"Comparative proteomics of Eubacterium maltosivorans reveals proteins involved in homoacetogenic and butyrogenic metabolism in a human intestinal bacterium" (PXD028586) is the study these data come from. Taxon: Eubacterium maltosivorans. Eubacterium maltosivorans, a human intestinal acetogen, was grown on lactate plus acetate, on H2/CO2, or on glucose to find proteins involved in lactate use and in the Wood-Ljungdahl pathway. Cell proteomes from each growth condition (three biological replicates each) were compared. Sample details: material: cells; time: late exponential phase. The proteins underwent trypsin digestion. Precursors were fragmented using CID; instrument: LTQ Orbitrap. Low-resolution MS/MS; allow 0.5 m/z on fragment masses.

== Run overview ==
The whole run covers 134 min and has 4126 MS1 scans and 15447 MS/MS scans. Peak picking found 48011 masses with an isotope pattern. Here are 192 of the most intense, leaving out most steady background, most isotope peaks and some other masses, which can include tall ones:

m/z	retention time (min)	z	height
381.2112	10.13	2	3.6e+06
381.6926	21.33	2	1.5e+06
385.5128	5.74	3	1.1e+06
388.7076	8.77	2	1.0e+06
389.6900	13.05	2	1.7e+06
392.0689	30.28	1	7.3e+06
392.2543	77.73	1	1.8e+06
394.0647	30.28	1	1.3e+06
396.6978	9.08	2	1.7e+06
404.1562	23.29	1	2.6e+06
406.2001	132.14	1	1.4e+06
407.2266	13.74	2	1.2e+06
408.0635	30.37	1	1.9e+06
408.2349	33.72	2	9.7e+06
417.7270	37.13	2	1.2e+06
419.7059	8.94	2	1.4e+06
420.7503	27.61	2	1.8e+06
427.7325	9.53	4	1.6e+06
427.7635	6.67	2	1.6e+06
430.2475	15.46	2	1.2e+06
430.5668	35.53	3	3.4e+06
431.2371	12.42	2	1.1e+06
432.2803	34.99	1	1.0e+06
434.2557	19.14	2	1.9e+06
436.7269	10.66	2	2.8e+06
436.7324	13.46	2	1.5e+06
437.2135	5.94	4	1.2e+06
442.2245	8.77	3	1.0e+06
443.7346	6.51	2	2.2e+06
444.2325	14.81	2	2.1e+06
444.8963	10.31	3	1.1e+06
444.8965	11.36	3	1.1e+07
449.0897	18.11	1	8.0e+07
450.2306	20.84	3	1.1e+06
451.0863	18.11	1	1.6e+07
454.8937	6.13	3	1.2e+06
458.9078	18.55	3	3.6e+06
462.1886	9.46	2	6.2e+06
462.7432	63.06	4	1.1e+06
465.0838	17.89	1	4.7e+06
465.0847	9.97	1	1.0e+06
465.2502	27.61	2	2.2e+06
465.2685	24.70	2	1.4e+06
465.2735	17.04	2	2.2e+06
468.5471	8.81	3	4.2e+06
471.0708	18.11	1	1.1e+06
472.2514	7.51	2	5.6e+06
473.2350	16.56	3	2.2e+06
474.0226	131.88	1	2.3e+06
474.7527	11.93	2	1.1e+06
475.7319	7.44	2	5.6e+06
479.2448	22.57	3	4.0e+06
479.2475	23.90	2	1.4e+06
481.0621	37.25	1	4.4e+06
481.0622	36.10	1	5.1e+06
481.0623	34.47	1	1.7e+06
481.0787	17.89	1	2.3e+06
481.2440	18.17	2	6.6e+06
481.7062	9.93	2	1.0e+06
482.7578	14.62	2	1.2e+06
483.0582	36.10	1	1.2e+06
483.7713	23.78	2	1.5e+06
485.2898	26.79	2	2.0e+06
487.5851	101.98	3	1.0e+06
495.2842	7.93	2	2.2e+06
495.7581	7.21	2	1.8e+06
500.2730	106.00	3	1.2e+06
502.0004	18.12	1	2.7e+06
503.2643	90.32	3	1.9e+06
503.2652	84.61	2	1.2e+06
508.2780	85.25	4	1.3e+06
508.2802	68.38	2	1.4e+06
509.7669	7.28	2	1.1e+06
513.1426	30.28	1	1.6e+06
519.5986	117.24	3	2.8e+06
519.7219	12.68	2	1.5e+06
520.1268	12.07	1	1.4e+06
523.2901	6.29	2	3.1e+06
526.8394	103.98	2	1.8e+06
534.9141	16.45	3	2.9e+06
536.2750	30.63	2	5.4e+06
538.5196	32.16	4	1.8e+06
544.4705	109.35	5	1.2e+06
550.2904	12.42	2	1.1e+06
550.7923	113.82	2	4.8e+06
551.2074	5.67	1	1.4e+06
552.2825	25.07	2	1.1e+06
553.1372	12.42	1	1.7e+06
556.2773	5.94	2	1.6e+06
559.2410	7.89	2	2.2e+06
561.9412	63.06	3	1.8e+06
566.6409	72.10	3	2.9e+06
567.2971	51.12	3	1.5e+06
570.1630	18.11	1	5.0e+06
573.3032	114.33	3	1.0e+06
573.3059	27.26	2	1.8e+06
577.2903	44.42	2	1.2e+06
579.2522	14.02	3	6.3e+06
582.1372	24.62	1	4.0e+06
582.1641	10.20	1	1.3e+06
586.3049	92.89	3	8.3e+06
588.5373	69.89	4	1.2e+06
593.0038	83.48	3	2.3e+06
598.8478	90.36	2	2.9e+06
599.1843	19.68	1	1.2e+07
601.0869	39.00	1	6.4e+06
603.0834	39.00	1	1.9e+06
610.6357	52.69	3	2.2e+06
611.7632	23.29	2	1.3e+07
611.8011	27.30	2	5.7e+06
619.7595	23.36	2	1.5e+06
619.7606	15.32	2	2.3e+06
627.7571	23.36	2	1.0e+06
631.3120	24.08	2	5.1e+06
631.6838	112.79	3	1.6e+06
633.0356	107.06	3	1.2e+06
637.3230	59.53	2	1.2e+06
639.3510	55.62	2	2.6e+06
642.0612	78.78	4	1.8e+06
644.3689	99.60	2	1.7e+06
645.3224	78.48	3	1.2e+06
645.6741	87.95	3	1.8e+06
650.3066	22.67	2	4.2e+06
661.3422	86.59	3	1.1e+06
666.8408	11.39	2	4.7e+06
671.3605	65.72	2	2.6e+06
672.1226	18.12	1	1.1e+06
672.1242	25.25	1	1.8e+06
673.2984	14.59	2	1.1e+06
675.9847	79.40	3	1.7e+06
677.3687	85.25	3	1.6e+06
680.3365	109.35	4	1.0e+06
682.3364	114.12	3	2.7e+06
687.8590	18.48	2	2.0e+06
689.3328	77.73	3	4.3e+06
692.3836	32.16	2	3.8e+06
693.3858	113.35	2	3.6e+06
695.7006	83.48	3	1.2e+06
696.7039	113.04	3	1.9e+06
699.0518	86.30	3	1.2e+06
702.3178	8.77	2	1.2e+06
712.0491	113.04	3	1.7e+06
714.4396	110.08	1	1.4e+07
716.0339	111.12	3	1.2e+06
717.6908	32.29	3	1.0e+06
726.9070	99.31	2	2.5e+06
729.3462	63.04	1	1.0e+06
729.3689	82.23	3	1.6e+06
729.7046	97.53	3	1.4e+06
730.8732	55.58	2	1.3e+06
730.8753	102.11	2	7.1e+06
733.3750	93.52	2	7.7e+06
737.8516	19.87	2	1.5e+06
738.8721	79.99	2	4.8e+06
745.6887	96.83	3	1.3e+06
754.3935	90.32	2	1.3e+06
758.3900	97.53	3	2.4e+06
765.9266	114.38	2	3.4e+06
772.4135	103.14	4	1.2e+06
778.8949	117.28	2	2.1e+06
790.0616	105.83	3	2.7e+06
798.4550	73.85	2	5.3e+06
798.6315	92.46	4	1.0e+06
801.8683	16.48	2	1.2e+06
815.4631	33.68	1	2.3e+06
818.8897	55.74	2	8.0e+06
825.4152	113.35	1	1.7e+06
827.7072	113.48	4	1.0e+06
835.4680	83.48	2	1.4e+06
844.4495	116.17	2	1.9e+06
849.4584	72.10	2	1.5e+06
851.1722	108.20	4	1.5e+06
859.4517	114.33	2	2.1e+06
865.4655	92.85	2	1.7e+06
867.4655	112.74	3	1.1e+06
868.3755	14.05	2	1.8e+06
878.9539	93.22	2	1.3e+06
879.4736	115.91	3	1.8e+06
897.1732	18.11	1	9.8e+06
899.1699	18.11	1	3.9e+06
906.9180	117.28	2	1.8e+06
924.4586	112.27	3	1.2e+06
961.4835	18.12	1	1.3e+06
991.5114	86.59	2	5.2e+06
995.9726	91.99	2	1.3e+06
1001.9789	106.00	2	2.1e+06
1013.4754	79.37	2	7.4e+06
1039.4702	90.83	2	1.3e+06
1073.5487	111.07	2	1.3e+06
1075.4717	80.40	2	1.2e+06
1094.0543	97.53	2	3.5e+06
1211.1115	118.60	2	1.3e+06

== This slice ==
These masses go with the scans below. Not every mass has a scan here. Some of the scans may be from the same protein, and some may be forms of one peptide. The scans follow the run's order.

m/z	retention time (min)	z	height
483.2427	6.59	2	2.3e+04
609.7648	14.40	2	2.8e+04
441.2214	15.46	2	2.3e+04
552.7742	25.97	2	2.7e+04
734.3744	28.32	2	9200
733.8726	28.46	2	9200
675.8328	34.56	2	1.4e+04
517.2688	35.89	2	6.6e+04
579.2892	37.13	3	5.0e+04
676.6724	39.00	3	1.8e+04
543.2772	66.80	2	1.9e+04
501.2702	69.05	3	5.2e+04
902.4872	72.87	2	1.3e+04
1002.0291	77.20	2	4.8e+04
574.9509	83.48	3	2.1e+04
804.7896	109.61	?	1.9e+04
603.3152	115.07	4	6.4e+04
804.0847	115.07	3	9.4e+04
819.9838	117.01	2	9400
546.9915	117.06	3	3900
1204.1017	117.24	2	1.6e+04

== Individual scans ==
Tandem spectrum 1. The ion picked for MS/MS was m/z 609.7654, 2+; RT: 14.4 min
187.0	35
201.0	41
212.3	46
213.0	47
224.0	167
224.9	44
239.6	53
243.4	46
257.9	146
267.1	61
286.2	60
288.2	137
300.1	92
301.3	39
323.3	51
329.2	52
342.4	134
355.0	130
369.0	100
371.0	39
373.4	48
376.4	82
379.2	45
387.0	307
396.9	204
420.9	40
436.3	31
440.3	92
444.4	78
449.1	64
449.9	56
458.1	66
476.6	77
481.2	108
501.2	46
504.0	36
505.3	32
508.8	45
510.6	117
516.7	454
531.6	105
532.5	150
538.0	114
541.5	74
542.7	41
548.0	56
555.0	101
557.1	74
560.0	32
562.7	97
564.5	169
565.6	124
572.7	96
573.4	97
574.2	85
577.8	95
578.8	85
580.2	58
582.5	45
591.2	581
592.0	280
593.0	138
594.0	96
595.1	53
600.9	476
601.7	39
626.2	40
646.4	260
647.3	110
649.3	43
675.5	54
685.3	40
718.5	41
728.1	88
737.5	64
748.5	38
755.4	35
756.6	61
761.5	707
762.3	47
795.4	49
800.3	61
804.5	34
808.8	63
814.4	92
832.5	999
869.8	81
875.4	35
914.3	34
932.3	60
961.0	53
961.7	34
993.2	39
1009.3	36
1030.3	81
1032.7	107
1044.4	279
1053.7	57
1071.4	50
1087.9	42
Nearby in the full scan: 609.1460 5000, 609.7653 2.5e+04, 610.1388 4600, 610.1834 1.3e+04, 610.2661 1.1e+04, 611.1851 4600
Interpretation: DAAEADDNELR
Probability: 0.99
Source protein: DAK2 domain-containing protein (CPZ25_006650, A0A4P9C6I4)
Labelled peaks: 187.0 [b2+] | 288.2 [y2+] | 387.0 [b4+] | 440.3 [b5-H2O+] | 458.1 [b5+] | 481.2 [y8++] | 516.7 [y9++] | 573.4 [b6+] | 600.9 [precursor-H2O++] | 646.4 [y5+] | 647.3 [y5+ M+1] | 761.5 [y6+] | 814.4 [y7-H2O+] | 832.5 [y7+] | 1032.7 [y9+] | 1044.4 [b10+]

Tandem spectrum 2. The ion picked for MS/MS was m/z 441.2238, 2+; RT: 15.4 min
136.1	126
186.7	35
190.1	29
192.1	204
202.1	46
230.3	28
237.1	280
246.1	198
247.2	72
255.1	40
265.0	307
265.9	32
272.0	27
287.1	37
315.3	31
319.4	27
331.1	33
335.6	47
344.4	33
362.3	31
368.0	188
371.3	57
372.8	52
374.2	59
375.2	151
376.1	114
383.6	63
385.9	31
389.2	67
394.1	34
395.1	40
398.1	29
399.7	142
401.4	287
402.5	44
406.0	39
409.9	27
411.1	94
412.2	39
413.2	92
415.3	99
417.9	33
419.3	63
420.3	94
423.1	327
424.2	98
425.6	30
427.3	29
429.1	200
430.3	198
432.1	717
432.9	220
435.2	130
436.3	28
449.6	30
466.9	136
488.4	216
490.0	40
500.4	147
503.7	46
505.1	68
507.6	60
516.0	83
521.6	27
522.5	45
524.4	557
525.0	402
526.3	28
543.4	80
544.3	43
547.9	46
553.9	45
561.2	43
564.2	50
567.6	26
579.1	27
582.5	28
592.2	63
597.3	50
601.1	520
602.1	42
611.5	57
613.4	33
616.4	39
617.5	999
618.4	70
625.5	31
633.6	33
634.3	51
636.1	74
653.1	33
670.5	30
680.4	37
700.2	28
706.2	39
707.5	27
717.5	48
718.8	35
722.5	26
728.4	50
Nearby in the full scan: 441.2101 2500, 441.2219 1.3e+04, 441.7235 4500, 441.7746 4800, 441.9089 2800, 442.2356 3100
Interpretation: YTELEAR
Probability: 0.99
Source protein: Citrate synthase (CPZ25_003670, A0A4P9C778)
Labelled peaks: 237.1 [a2+] | 246.1 [y2+] | 265.0 [b2+] | 375.2 [y3+] | 394.1 [b3+] | 432.1 [precursor-H2O++] | 488.4 [y4+] | 617.5 [y5+]

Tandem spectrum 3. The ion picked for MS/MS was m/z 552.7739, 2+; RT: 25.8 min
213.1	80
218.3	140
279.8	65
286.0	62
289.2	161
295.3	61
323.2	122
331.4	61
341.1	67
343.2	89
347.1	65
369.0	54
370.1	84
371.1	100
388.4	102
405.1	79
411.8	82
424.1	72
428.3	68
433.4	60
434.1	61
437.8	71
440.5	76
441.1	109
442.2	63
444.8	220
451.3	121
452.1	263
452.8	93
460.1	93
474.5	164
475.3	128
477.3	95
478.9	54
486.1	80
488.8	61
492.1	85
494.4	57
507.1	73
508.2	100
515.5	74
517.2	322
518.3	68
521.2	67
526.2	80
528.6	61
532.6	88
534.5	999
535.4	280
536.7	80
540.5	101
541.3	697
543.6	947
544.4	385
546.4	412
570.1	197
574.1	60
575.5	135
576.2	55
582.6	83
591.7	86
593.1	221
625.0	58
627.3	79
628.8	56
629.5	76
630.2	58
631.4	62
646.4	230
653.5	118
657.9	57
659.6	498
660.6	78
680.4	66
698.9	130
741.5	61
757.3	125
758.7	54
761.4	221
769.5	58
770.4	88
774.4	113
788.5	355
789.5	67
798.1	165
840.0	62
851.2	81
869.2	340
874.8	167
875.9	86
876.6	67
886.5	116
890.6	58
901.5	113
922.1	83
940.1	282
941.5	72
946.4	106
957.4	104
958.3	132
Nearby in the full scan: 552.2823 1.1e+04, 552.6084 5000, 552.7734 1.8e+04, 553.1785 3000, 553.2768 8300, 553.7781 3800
Interpretation: ETLDEEVAAK
Probability: 0.99
Source protein: N5-carboxyaminoimidazole ribonucleotide mutase (purE, A0A4P9C9H1)
Labelled peaks: 213.1 [b2-H2O+] | 218.3 [y2+] | 289.2 [y3+] | 388.4 [y4+] | 441.1 [b4-H2O+] | 517.2 [y5+] | 518.3 [y5+ M+1] | 543.6 [precursor-H2O++] | 646.4 [y6+] | 761.4 [y7+]

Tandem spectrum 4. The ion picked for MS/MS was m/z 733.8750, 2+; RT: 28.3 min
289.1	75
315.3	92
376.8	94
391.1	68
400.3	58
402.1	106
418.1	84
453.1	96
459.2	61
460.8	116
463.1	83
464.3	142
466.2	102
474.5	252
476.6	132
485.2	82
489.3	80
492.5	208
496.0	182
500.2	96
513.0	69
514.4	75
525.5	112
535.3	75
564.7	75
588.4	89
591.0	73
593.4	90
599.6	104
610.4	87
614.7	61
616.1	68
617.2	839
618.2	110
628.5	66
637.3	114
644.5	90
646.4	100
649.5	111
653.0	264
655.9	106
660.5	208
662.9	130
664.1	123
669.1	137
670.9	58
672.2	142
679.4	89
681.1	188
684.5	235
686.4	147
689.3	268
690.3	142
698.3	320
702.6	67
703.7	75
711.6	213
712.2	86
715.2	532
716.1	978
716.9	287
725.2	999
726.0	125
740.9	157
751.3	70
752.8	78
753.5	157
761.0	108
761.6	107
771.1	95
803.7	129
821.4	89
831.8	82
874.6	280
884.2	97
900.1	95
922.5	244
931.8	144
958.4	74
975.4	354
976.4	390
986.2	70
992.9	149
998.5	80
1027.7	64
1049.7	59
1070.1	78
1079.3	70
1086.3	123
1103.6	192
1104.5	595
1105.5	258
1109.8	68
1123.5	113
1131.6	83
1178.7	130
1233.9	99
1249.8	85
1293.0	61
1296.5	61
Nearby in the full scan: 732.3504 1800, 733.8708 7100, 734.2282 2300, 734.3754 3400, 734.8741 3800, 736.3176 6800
Interpretation: AYKETLDEEVAAK
Probability: 0.99
Source protein: N5-carboxyaminoimidazole ribonucleotide mutase (purE, A0A4P9C9H1)
Labelled peaks: 289.1 [y3+] | 464.3 [a4+] | 492.5 [b4+] | 593.4 [b5+] | 617.2 [y11++] | 628.5 [y6-H2O+] | 646.4 [y6+] | 698.3 [y12++] | 725.2 [precursor-H2O++] | 821.4 [b7+] | 874.6 [y8+] | 958.4 [y9-NH3+] | 975.4 [y9+] | 1104.5 [y10+] | 1105.5 [y10+ M+1] | 1178.7 [b10+] | 1249.8 [b11+]

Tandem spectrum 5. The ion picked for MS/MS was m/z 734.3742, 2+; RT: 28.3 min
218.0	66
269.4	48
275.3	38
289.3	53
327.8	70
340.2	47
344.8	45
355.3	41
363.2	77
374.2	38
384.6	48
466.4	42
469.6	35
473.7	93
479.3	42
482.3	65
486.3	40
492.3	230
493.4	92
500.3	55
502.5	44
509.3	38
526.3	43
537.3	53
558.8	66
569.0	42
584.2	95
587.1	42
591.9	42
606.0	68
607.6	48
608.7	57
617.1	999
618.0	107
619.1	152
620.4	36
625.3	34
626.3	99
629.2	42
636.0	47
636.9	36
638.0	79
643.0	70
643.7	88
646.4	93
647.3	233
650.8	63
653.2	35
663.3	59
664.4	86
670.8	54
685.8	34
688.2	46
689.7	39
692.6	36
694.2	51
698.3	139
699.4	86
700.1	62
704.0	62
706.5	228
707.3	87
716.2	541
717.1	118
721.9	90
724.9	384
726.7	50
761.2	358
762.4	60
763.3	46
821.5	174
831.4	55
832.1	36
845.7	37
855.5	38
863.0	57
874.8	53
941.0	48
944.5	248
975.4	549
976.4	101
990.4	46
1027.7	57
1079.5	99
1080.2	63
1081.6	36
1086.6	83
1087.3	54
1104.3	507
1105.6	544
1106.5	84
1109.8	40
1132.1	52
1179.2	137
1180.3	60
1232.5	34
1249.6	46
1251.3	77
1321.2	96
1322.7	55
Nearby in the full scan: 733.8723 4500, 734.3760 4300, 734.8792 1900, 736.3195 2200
Interpretation: AYKETLDEEVAAK isolated at M+1
Probability: 0.99
Source protein: N5-carboxyaminoimidazole ribonucleotide mutase (purE, A0A4P9C9H1)
Labelled peaks: 289.3 [y3+] | 363.2 [b3+] | 492.3 [b4+] | 493.4 [b4+ M+1] | 500.3 [y5-NH3+] | 617.1 [y11++] | 646.4 [y6+] | 698.3 [y12++] | 706.5 [b6+] | 724.9 [precursor-H2O++] | 761.2 [y7+] | 821.5 [b7+] | 975.4 [y9+] | 976.4 [y9+ M+1] | 1079.5 [b9+] | 1086.6 [y10-H2O+] | 1104.3 [y10+] | 1249.6 [b11+]

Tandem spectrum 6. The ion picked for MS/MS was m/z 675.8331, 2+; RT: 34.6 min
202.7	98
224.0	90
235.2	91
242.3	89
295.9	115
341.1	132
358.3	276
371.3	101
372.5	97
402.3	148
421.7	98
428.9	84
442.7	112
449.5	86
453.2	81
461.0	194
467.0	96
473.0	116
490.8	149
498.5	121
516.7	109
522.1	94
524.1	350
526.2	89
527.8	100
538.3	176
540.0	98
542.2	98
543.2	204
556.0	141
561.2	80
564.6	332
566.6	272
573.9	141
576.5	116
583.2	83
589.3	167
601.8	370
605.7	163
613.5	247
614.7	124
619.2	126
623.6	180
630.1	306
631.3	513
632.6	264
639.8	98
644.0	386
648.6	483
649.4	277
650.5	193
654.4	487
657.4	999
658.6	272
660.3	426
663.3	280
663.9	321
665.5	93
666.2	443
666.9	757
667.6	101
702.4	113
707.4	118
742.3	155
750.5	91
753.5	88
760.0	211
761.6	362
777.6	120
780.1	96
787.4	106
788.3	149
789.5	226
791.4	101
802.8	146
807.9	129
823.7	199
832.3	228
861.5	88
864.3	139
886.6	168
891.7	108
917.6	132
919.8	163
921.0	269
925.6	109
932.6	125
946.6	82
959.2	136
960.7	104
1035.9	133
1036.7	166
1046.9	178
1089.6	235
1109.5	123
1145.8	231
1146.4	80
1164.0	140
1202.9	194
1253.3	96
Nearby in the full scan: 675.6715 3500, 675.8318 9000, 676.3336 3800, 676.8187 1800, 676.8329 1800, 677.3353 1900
Interpretation: FITRAAQEEVGE isolated at M+1
Probability: 0.90
Source protein: Large ribosomal subunit protein uL16 (rplP, A0A4P9CAJ2)
Labelled peaks: 524.1 [b9++] | 561.2 [a5+] | 589.3 [b5+] | 601.8 [y11++ or b11++] | 660.3 [b6+] | 666.2 [precursor-H2O++] | 761.6 [y7+] | 788.3 [b7+] | 832.3 [y8+] | 917.6 [b8+] | 1089.6 [y10+] | 1145.8 [b10+]

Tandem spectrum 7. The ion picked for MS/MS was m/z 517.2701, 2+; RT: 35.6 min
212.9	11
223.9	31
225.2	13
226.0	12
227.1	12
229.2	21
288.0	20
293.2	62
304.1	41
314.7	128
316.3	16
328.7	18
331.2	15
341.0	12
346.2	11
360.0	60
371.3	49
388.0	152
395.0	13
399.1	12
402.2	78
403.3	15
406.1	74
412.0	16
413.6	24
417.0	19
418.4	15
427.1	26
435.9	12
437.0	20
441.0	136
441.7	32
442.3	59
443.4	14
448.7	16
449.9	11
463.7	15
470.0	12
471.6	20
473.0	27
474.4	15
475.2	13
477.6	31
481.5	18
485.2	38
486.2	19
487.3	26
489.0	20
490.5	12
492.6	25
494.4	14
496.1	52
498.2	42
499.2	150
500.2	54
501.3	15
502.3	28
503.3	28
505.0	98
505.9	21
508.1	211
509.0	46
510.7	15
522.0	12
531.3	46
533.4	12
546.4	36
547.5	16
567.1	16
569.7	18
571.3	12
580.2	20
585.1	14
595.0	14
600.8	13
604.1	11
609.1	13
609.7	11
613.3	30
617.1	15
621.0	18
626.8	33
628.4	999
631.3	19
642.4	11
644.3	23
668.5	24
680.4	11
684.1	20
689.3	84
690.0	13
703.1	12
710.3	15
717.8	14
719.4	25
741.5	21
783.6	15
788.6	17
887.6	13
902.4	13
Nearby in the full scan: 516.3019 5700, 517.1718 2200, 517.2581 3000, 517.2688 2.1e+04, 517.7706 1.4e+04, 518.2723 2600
Interpretation: EYIPINER
Probability: 0.98
Source protein: Citrate synthase (CPZ25_003670, A0A4P9C778)
Labelled peaks: 293.2 [b2+] | 304.1 [y2+] | 314.7 [y5++] | 371.3 [y6++] | 485.2 [b4-H2O+] | 503.3 [b4+] | 508.1 [precursor-H2O++] | 531.3 [y4+] | 628.4 [y5+] | 741.5 [y6+]

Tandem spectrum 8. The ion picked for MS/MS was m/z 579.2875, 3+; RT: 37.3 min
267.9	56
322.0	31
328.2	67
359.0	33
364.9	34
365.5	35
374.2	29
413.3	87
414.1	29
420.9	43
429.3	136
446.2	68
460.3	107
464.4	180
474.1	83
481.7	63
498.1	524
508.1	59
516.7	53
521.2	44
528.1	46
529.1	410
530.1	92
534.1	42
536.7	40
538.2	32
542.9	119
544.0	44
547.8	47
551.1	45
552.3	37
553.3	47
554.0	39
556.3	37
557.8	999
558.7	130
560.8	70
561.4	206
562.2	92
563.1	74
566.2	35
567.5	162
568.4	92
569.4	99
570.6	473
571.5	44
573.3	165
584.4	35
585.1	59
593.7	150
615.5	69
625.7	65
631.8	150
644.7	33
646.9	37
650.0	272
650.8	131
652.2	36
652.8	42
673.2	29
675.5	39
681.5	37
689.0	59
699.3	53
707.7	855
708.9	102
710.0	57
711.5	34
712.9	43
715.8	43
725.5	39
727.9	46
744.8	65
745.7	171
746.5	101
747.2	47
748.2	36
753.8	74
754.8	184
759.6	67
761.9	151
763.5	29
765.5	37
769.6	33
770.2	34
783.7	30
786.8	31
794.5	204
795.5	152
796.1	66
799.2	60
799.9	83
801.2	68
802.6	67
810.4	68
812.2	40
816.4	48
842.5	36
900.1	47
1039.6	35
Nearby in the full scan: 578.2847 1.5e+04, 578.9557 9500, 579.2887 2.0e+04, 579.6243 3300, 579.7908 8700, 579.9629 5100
Interpretation: unknown

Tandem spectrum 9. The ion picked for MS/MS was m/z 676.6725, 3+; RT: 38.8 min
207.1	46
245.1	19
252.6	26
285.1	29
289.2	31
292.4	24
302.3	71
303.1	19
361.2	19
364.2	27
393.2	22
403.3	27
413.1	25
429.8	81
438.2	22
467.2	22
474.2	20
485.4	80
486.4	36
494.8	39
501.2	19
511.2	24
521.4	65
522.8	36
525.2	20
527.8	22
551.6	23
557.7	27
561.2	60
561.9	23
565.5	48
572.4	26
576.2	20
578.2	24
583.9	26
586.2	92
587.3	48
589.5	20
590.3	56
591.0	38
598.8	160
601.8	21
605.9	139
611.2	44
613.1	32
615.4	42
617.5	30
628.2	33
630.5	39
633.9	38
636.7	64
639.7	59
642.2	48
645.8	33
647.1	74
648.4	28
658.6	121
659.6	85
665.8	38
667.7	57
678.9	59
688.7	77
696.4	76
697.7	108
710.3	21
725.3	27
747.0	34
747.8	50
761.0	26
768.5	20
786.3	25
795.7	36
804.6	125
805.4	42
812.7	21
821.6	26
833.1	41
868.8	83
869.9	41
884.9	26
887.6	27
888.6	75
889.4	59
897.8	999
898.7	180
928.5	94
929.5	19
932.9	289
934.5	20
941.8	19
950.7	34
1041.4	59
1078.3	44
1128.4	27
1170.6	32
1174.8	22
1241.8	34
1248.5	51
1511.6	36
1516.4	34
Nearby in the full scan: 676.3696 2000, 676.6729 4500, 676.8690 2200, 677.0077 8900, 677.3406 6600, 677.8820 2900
Interpretation: YAGEDVTYRDNNEKLLK
Probability: 0.99
Source protein: dITP/XTP pyrophosphatase (CPZ25_017590, A0A4P9CD66)
Labelled peaks: 429.8 [y7++] | 565.5 [y9++] | 586.2 [b10++] | 598.8 [y15+++] | 630.5 [y5+] | 697.7 [y11++] | 747.0 [y12++] | 804.6 [y13++] | 868.8 [y14++] | 884.9 [b15++] | 897.8 [y15++] | 1170.6 [b10+]

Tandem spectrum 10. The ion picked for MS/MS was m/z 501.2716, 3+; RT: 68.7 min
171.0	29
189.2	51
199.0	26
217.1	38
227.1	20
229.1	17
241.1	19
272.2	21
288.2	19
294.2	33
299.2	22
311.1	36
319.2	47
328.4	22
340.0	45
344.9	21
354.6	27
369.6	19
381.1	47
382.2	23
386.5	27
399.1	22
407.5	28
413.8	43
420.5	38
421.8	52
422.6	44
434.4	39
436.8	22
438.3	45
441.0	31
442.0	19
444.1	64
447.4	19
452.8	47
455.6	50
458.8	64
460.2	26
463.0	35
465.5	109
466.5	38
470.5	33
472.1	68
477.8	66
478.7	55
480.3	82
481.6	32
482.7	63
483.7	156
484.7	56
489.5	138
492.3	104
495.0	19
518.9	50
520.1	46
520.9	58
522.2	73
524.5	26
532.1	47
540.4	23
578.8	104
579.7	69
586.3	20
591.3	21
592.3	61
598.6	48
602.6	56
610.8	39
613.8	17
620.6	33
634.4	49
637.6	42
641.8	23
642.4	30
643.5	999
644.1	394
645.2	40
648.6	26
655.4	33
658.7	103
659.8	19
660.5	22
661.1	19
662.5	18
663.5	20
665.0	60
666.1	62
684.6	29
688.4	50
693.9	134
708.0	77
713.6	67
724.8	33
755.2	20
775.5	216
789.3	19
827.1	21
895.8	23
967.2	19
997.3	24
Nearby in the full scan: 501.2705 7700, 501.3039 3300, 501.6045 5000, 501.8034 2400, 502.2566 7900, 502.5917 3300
Interpretation: SEENLSEVLAVRR
Probability: 0.99
Source protein: Lysine--tRNA ligase (lysS, A0A4P9C887)
Labelled peaks: 217.1 [b2+] | 460.2 [b4+] | 465.5 [y8++] | 492.3 [b9-H2O++] | 578.8 [y10++] | 643.5 [y11++] | 713.6 [y6+] | 789.3 [b7+]

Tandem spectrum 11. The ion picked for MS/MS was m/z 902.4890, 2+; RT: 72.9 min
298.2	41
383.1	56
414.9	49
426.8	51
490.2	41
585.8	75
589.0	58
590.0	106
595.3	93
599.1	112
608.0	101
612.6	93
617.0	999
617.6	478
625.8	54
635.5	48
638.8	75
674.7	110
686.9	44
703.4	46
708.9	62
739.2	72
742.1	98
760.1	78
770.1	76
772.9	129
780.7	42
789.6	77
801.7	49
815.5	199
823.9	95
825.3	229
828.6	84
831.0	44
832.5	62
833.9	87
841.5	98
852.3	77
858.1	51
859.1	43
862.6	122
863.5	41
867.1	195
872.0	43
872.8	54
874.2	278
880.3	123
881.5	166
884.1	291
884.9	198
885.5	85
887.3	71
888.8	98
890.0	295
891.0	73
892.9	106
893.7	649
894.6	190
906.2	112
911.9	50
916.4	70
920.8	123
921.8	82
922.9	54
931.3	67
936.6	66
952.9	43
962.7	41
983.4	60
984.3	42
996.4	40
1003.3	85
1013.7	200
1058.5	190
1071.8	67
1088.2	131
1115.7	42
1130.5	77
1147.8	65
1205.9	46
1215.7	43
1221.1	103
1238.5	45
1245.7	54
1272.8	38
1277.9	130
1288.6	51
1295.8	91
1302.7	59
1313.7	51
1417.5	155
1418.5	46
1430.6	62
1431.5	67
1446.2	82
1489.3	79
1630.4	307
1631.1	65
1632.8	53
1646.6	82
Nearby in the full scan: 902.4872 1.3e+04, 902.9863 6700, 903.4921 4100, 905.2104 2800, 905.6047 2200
Interpretation: no peptide assigned

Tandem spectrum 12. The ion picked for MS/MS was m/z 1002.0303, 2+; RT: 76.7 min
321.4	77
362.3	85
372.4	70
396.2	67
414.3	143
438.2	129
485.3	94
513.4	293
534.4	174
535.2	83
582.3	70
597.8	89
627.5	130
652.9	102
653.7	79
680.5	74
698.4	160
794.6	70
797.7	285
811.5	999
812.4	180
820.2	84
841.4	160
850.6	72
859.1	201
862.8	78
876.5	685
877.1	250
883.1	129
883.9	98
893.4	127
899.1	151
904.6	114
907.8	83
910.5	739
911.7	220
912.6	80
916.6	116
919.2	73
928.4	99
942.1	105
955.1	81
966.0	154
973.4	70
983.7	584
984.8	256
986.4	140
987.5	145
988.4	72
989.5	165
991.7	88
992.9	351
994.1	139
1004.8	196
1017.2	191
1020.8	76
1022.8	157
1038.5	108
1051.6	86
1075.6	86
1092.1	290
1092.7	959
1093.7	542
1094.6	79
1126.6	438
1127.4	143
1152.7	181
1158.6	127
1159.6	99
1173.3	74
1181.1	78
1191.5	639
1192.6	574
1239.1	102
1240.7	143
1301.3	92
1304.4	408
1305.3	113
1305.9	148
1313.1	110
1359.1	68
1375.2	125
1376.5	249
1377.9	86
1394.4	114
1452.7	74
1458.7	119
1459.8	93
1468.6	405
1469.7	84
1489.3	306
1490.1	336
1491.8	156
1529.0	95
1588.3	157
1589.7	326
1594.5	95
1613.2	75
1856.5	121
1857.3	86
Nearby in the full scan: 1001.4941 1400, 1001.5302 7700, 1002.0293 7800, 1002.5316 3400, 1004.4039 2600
Interpretation: LGDKVNAIVTDLNDGSGSVK isolated at M+1
Probability: 0.90
Source protein: 4-hydroxy-3-methylbut-2-enyl diphosphate reductase (ispH, A0A2A5TA71)
Labelled peaks: 372.4 [y4-H2O+] | 396.2 [b4-H2O+] | 414.3 [b4+] | 485.3 [a5+] | 513.4 [b5+] | 534.4 [y6+] | 535.2 [y6+ M+1] | 627.5 [b6+] | 652.9 [y13++] | 680.5 [b7-H2O+] | 698.4 [b7+] | 794.6 [b8-NH3+] | 811.5 [b8+] | 812.4 [b8+ M+1] | 859.1 [y17++] | 876.5 [y9+] | 893.4 [b9-NH3+] | 910.5 [b9+] | 916.6 [y18++] | 973.4 [y10-H2O+] | 991.7 [y10+] | 992.9 [precursor-H2O++] | 1092.7 [y11+] | 1093.7 [y11+ M+1] | 1126.6 [b11+] | 1191.5 [y12+] | 1192.6 [y12+ M+1] | 1304.4 [y13+] | 1305.3 [y13+ M+1] | 1468.6 [b14+] | 1469.7 [b14+ M+1]

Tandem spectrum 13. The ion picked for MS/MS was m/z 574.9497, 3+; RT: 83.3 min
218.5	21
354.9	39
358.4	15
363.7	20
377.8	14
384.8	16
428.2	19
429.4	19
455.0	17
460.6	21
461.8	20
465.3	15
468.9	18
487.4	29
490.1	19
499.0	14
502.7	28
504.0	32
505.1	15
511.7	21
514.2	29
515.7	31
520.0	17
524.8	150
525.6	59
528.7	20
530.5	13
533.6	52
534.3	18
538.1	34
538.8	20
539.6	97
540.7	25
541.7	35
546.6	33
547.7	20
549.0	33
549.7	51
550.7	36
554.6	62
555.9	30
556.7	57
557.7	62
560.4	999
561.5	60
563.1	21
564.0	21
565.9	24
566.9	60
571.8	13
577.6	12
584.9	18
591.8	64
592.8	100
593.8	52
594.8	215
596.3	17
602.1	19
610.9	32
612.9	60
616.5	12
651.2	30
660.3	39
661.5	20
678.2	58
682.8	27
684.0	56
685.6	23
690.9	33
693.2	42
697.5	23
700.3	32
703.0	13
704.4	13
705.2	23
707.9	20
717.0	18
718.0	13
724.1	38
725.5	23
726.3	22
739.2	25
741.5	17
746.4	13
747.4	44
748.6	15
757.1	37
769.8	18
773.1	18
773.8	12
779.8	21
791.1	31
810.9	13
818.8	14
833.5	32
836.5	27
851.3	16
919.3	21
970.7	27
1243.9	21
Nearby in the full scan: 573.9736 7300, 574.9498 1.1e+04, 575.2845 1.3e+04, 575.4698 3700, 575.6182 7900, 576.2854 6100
Interpretation: QFNDPAADFIVDITR isolated at M+1
Probability: 0.15
Other contenders: QFN(deam)DPAADFIVDITR (confidence 0.10)
Either deamidation, or the instrument picked a heavier isotope.
Source protein: Nucleoside hydrolase (CPZ25_003450, A0A4P9C732), if the peptide is right
Labelled peaks, taking the likeliest candidate: 524.8 [y9++] | 560.4 [b10++]

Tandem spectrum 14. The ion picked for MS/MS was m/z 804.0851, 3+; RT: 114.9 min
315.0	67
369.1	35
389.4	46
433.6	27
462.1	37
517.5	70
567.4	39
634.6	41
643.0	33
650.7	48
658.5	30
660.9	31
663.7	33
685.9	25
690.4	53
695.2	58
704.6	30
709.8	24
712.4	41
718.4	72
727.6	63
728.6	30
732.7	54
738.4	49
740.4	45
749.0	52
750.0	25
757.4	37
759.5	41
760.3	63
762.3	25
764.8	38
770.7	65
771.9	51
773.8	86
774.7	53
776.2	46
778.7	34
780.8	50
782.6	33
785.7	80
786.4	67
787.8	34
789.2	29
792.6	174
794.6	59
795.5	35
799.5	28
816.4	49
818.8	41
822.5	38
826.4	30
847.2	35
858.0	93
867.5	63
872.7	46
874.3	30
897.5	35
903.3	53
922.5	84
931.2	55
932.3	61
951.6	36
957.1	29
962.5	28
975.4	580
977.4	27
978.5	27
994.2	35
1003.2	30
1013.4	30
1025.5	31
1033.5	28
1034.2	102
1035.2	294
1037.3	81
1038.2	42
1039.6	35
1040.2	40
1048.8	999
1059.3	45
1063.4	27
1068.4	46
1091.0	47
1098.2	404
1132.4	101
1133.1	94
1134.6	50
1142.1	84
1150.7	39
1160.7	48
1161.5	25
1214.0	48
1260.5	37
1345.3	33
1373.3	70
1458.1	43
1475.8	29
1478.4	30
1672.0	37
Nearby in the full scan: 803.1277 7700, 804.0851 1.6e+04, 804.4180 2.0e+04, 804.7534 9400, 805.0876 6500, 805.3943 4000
Interpretation: TNVFSEEKPEVLDYIEKLEK
Probability: 0.99
Source protein: Citrate synthase (CPZ25_003670, A0A4P9C778)
Labelled peaks: 315.0 [b3+] | 462.1 [b4+] | 738.4 [y12++] | 759.5 [y6+] | 789.2 [b7-H2O+] | 826.4 [b14++] | 858.0 [y14-H2O++] | 922.5 [y7+] | 975.4 [y16++] | 1037.3 [y8+] | 1038.2 [y8+ M+1] | 1048.8 [y17++] | 1098.2 [y18++] | 1132.4 [b19++ or y9-H2O+] | 1260.5 [b11+] | 1475.8 [y12+]

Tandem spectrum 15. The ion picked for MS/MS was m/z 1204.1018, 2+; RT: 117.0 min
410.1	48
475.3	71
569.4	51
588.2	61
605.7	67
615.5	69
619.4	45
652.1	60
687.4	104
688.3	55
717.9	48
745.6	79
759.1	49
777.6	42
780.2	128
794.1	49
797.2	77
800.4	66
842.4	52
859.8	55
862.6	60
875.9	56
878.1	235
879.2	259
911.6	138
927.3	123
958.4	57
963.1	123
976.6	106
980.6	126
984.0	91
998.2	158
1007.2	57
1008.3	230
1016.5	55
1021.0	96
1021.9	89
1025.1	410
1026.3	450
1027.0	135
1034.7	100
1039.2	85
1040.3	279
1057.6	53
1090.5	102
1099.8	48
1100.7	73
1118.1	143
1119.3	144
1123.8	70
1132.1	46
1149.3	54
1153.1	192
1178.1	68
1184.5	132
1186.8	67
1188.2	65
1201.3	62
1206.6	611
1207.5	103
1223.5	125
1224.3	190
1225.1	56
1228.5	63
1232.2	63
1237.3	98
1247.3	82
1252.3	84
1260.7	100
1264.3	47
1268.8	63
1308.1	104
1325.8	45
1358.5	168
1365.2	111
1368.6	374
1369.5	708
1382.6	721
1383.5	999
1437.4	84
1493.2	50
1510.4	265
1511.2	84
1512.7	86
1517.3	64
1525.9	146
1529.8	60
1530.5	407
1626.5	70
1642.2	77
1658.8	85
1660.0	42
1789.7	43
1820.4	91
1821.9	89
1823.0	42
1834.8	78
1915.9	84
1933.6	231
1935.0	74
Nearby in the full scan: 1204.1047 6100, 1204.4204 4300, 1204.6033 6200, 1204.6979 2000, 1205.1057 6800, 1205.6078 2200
Interpretation: no confident match

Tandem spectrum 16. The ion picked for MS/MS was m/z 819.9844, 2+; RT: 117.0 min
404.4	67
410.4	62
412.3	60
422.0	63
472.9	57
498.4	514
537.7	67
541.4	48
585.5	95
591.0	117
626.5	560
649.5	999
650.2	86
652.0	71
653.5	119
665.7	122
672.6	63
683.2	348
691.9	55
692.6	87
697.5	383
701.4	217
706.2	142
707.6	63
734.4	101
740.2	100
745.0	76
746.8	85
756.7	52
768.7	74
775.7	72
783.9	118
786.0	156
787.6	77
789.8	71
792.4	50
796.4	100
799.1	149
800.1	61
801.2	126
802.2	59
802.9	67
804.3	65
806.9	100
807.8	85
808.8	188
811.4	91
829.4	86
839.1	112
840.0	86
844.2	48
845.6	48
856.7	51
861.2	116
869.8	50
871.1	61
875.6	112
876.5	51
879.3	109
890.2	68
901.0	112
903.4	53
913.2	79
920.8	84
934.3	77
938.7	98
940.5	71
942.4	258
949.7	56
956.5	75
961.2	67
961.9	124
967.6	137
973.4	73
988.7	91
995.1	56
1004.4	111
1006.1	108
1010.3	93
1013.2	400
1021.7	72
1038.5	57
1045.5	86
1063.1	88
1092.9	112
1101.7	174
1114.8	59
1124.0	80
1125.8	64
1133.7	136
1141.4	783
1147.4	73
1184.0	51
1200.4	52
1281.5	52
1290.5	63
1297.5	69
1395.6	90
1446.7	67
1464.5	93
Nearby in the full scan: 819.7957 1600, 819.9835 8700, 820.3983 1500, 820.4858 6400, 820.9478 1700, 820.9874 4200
Interpretation: LDIPVYLGAAQPLLR
Probability: 0.99
Source protein: Nucleoside hydrolase (CPZ25_003450, A0A4P9C732)
Labelled peaks: 498.4 [y4+] | 626.5 [y5+] | 649.5 [y12++] | 697.5 [y6+] | 701.4 [b6+] | 706.2 [y13++] | 796.4 [b7-H2O+] | 938.7 [y9+] | 1101.7 [y10+]

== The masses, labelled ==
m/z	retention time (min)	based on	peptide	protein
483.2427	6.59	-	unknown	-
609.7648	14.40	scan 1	DAAEADDNELR	DAK2 domain-containing protein (A0A4P9C6I4)
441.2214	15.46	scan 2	YTELEAR	Citrate synthase (A0A4P9C778)
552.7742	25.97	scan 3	ETLDEEVAAK	purE
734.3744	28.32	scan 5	AYKETLDEEVAAK isolated at M+1	purE
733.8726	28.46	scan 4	AYKETLDEEVAAK	purE
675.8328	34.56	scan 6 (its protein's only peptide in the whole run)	FITRAAQEEVGE isolated at M+1	rplP (rests on one peptide)
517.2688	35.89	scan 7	EYIPINER	Citrate synthase (A0A4P9C778)
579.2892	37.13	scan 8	unknown	-
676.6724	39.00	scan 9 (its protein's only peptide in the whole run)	YAGEDVTYRDNNEKLLK	dITP/XTP pyrophosphatase (A0A4P9CD66) (rests on one peptide)
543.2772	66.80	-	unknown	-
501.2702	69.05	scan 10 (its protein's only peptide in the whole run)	SEENLSEVLAVRR	lysS (rests on one peptide)
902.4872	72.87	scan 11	unknown	-
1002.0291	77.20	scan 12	LGDKVNAIVTDLNDGSGSVK isolated at M+1	ispH
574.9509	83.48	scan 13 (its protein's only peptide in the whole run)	QFNDPAADFIVDITR isolated at M+1 (only a guess)	Nucleoside hydrolase (A0A4P9C732), if the peptide is right (rests on one peptide)
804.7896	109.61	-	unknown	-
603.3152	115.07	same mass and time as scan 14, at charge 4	TNVFSEEKPEVLDYIEKLEK	Citrate synthase (A0A4P9C778)
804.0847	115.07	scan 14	TNVFSEEKPEVLDYIEKLEK	Citrate synthase (A0A4P9C778)
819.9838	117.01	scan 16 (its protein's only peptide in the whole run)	LDIPVYLGAAQPLLR	Nucleoside hydrolase (A0A4P9C732) (rests on one peptide)
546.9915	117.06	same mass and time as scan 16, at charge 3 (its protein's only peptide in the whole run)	LDIPVYLGAAQPLLR	Nucleoside hydrolase (A0A4P9C732) (rests on one peptide)
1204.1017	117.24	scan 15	unknown	-

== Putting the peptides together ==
- Scans 2, 7 and 14: 3 peptides of Citrate synthase (CPZ25_003670, A0A4P9C778). These scans cover residues 2-21, 226-232 and 446-453 of its 453 residues.
- Scans 3, 4 and 5: 2 peptides of N5-carboxyaminoimidazole ribonucleotide mutase (purE, A0A4P9C9H1). These scans cover residues 142-154 of its 164 residues.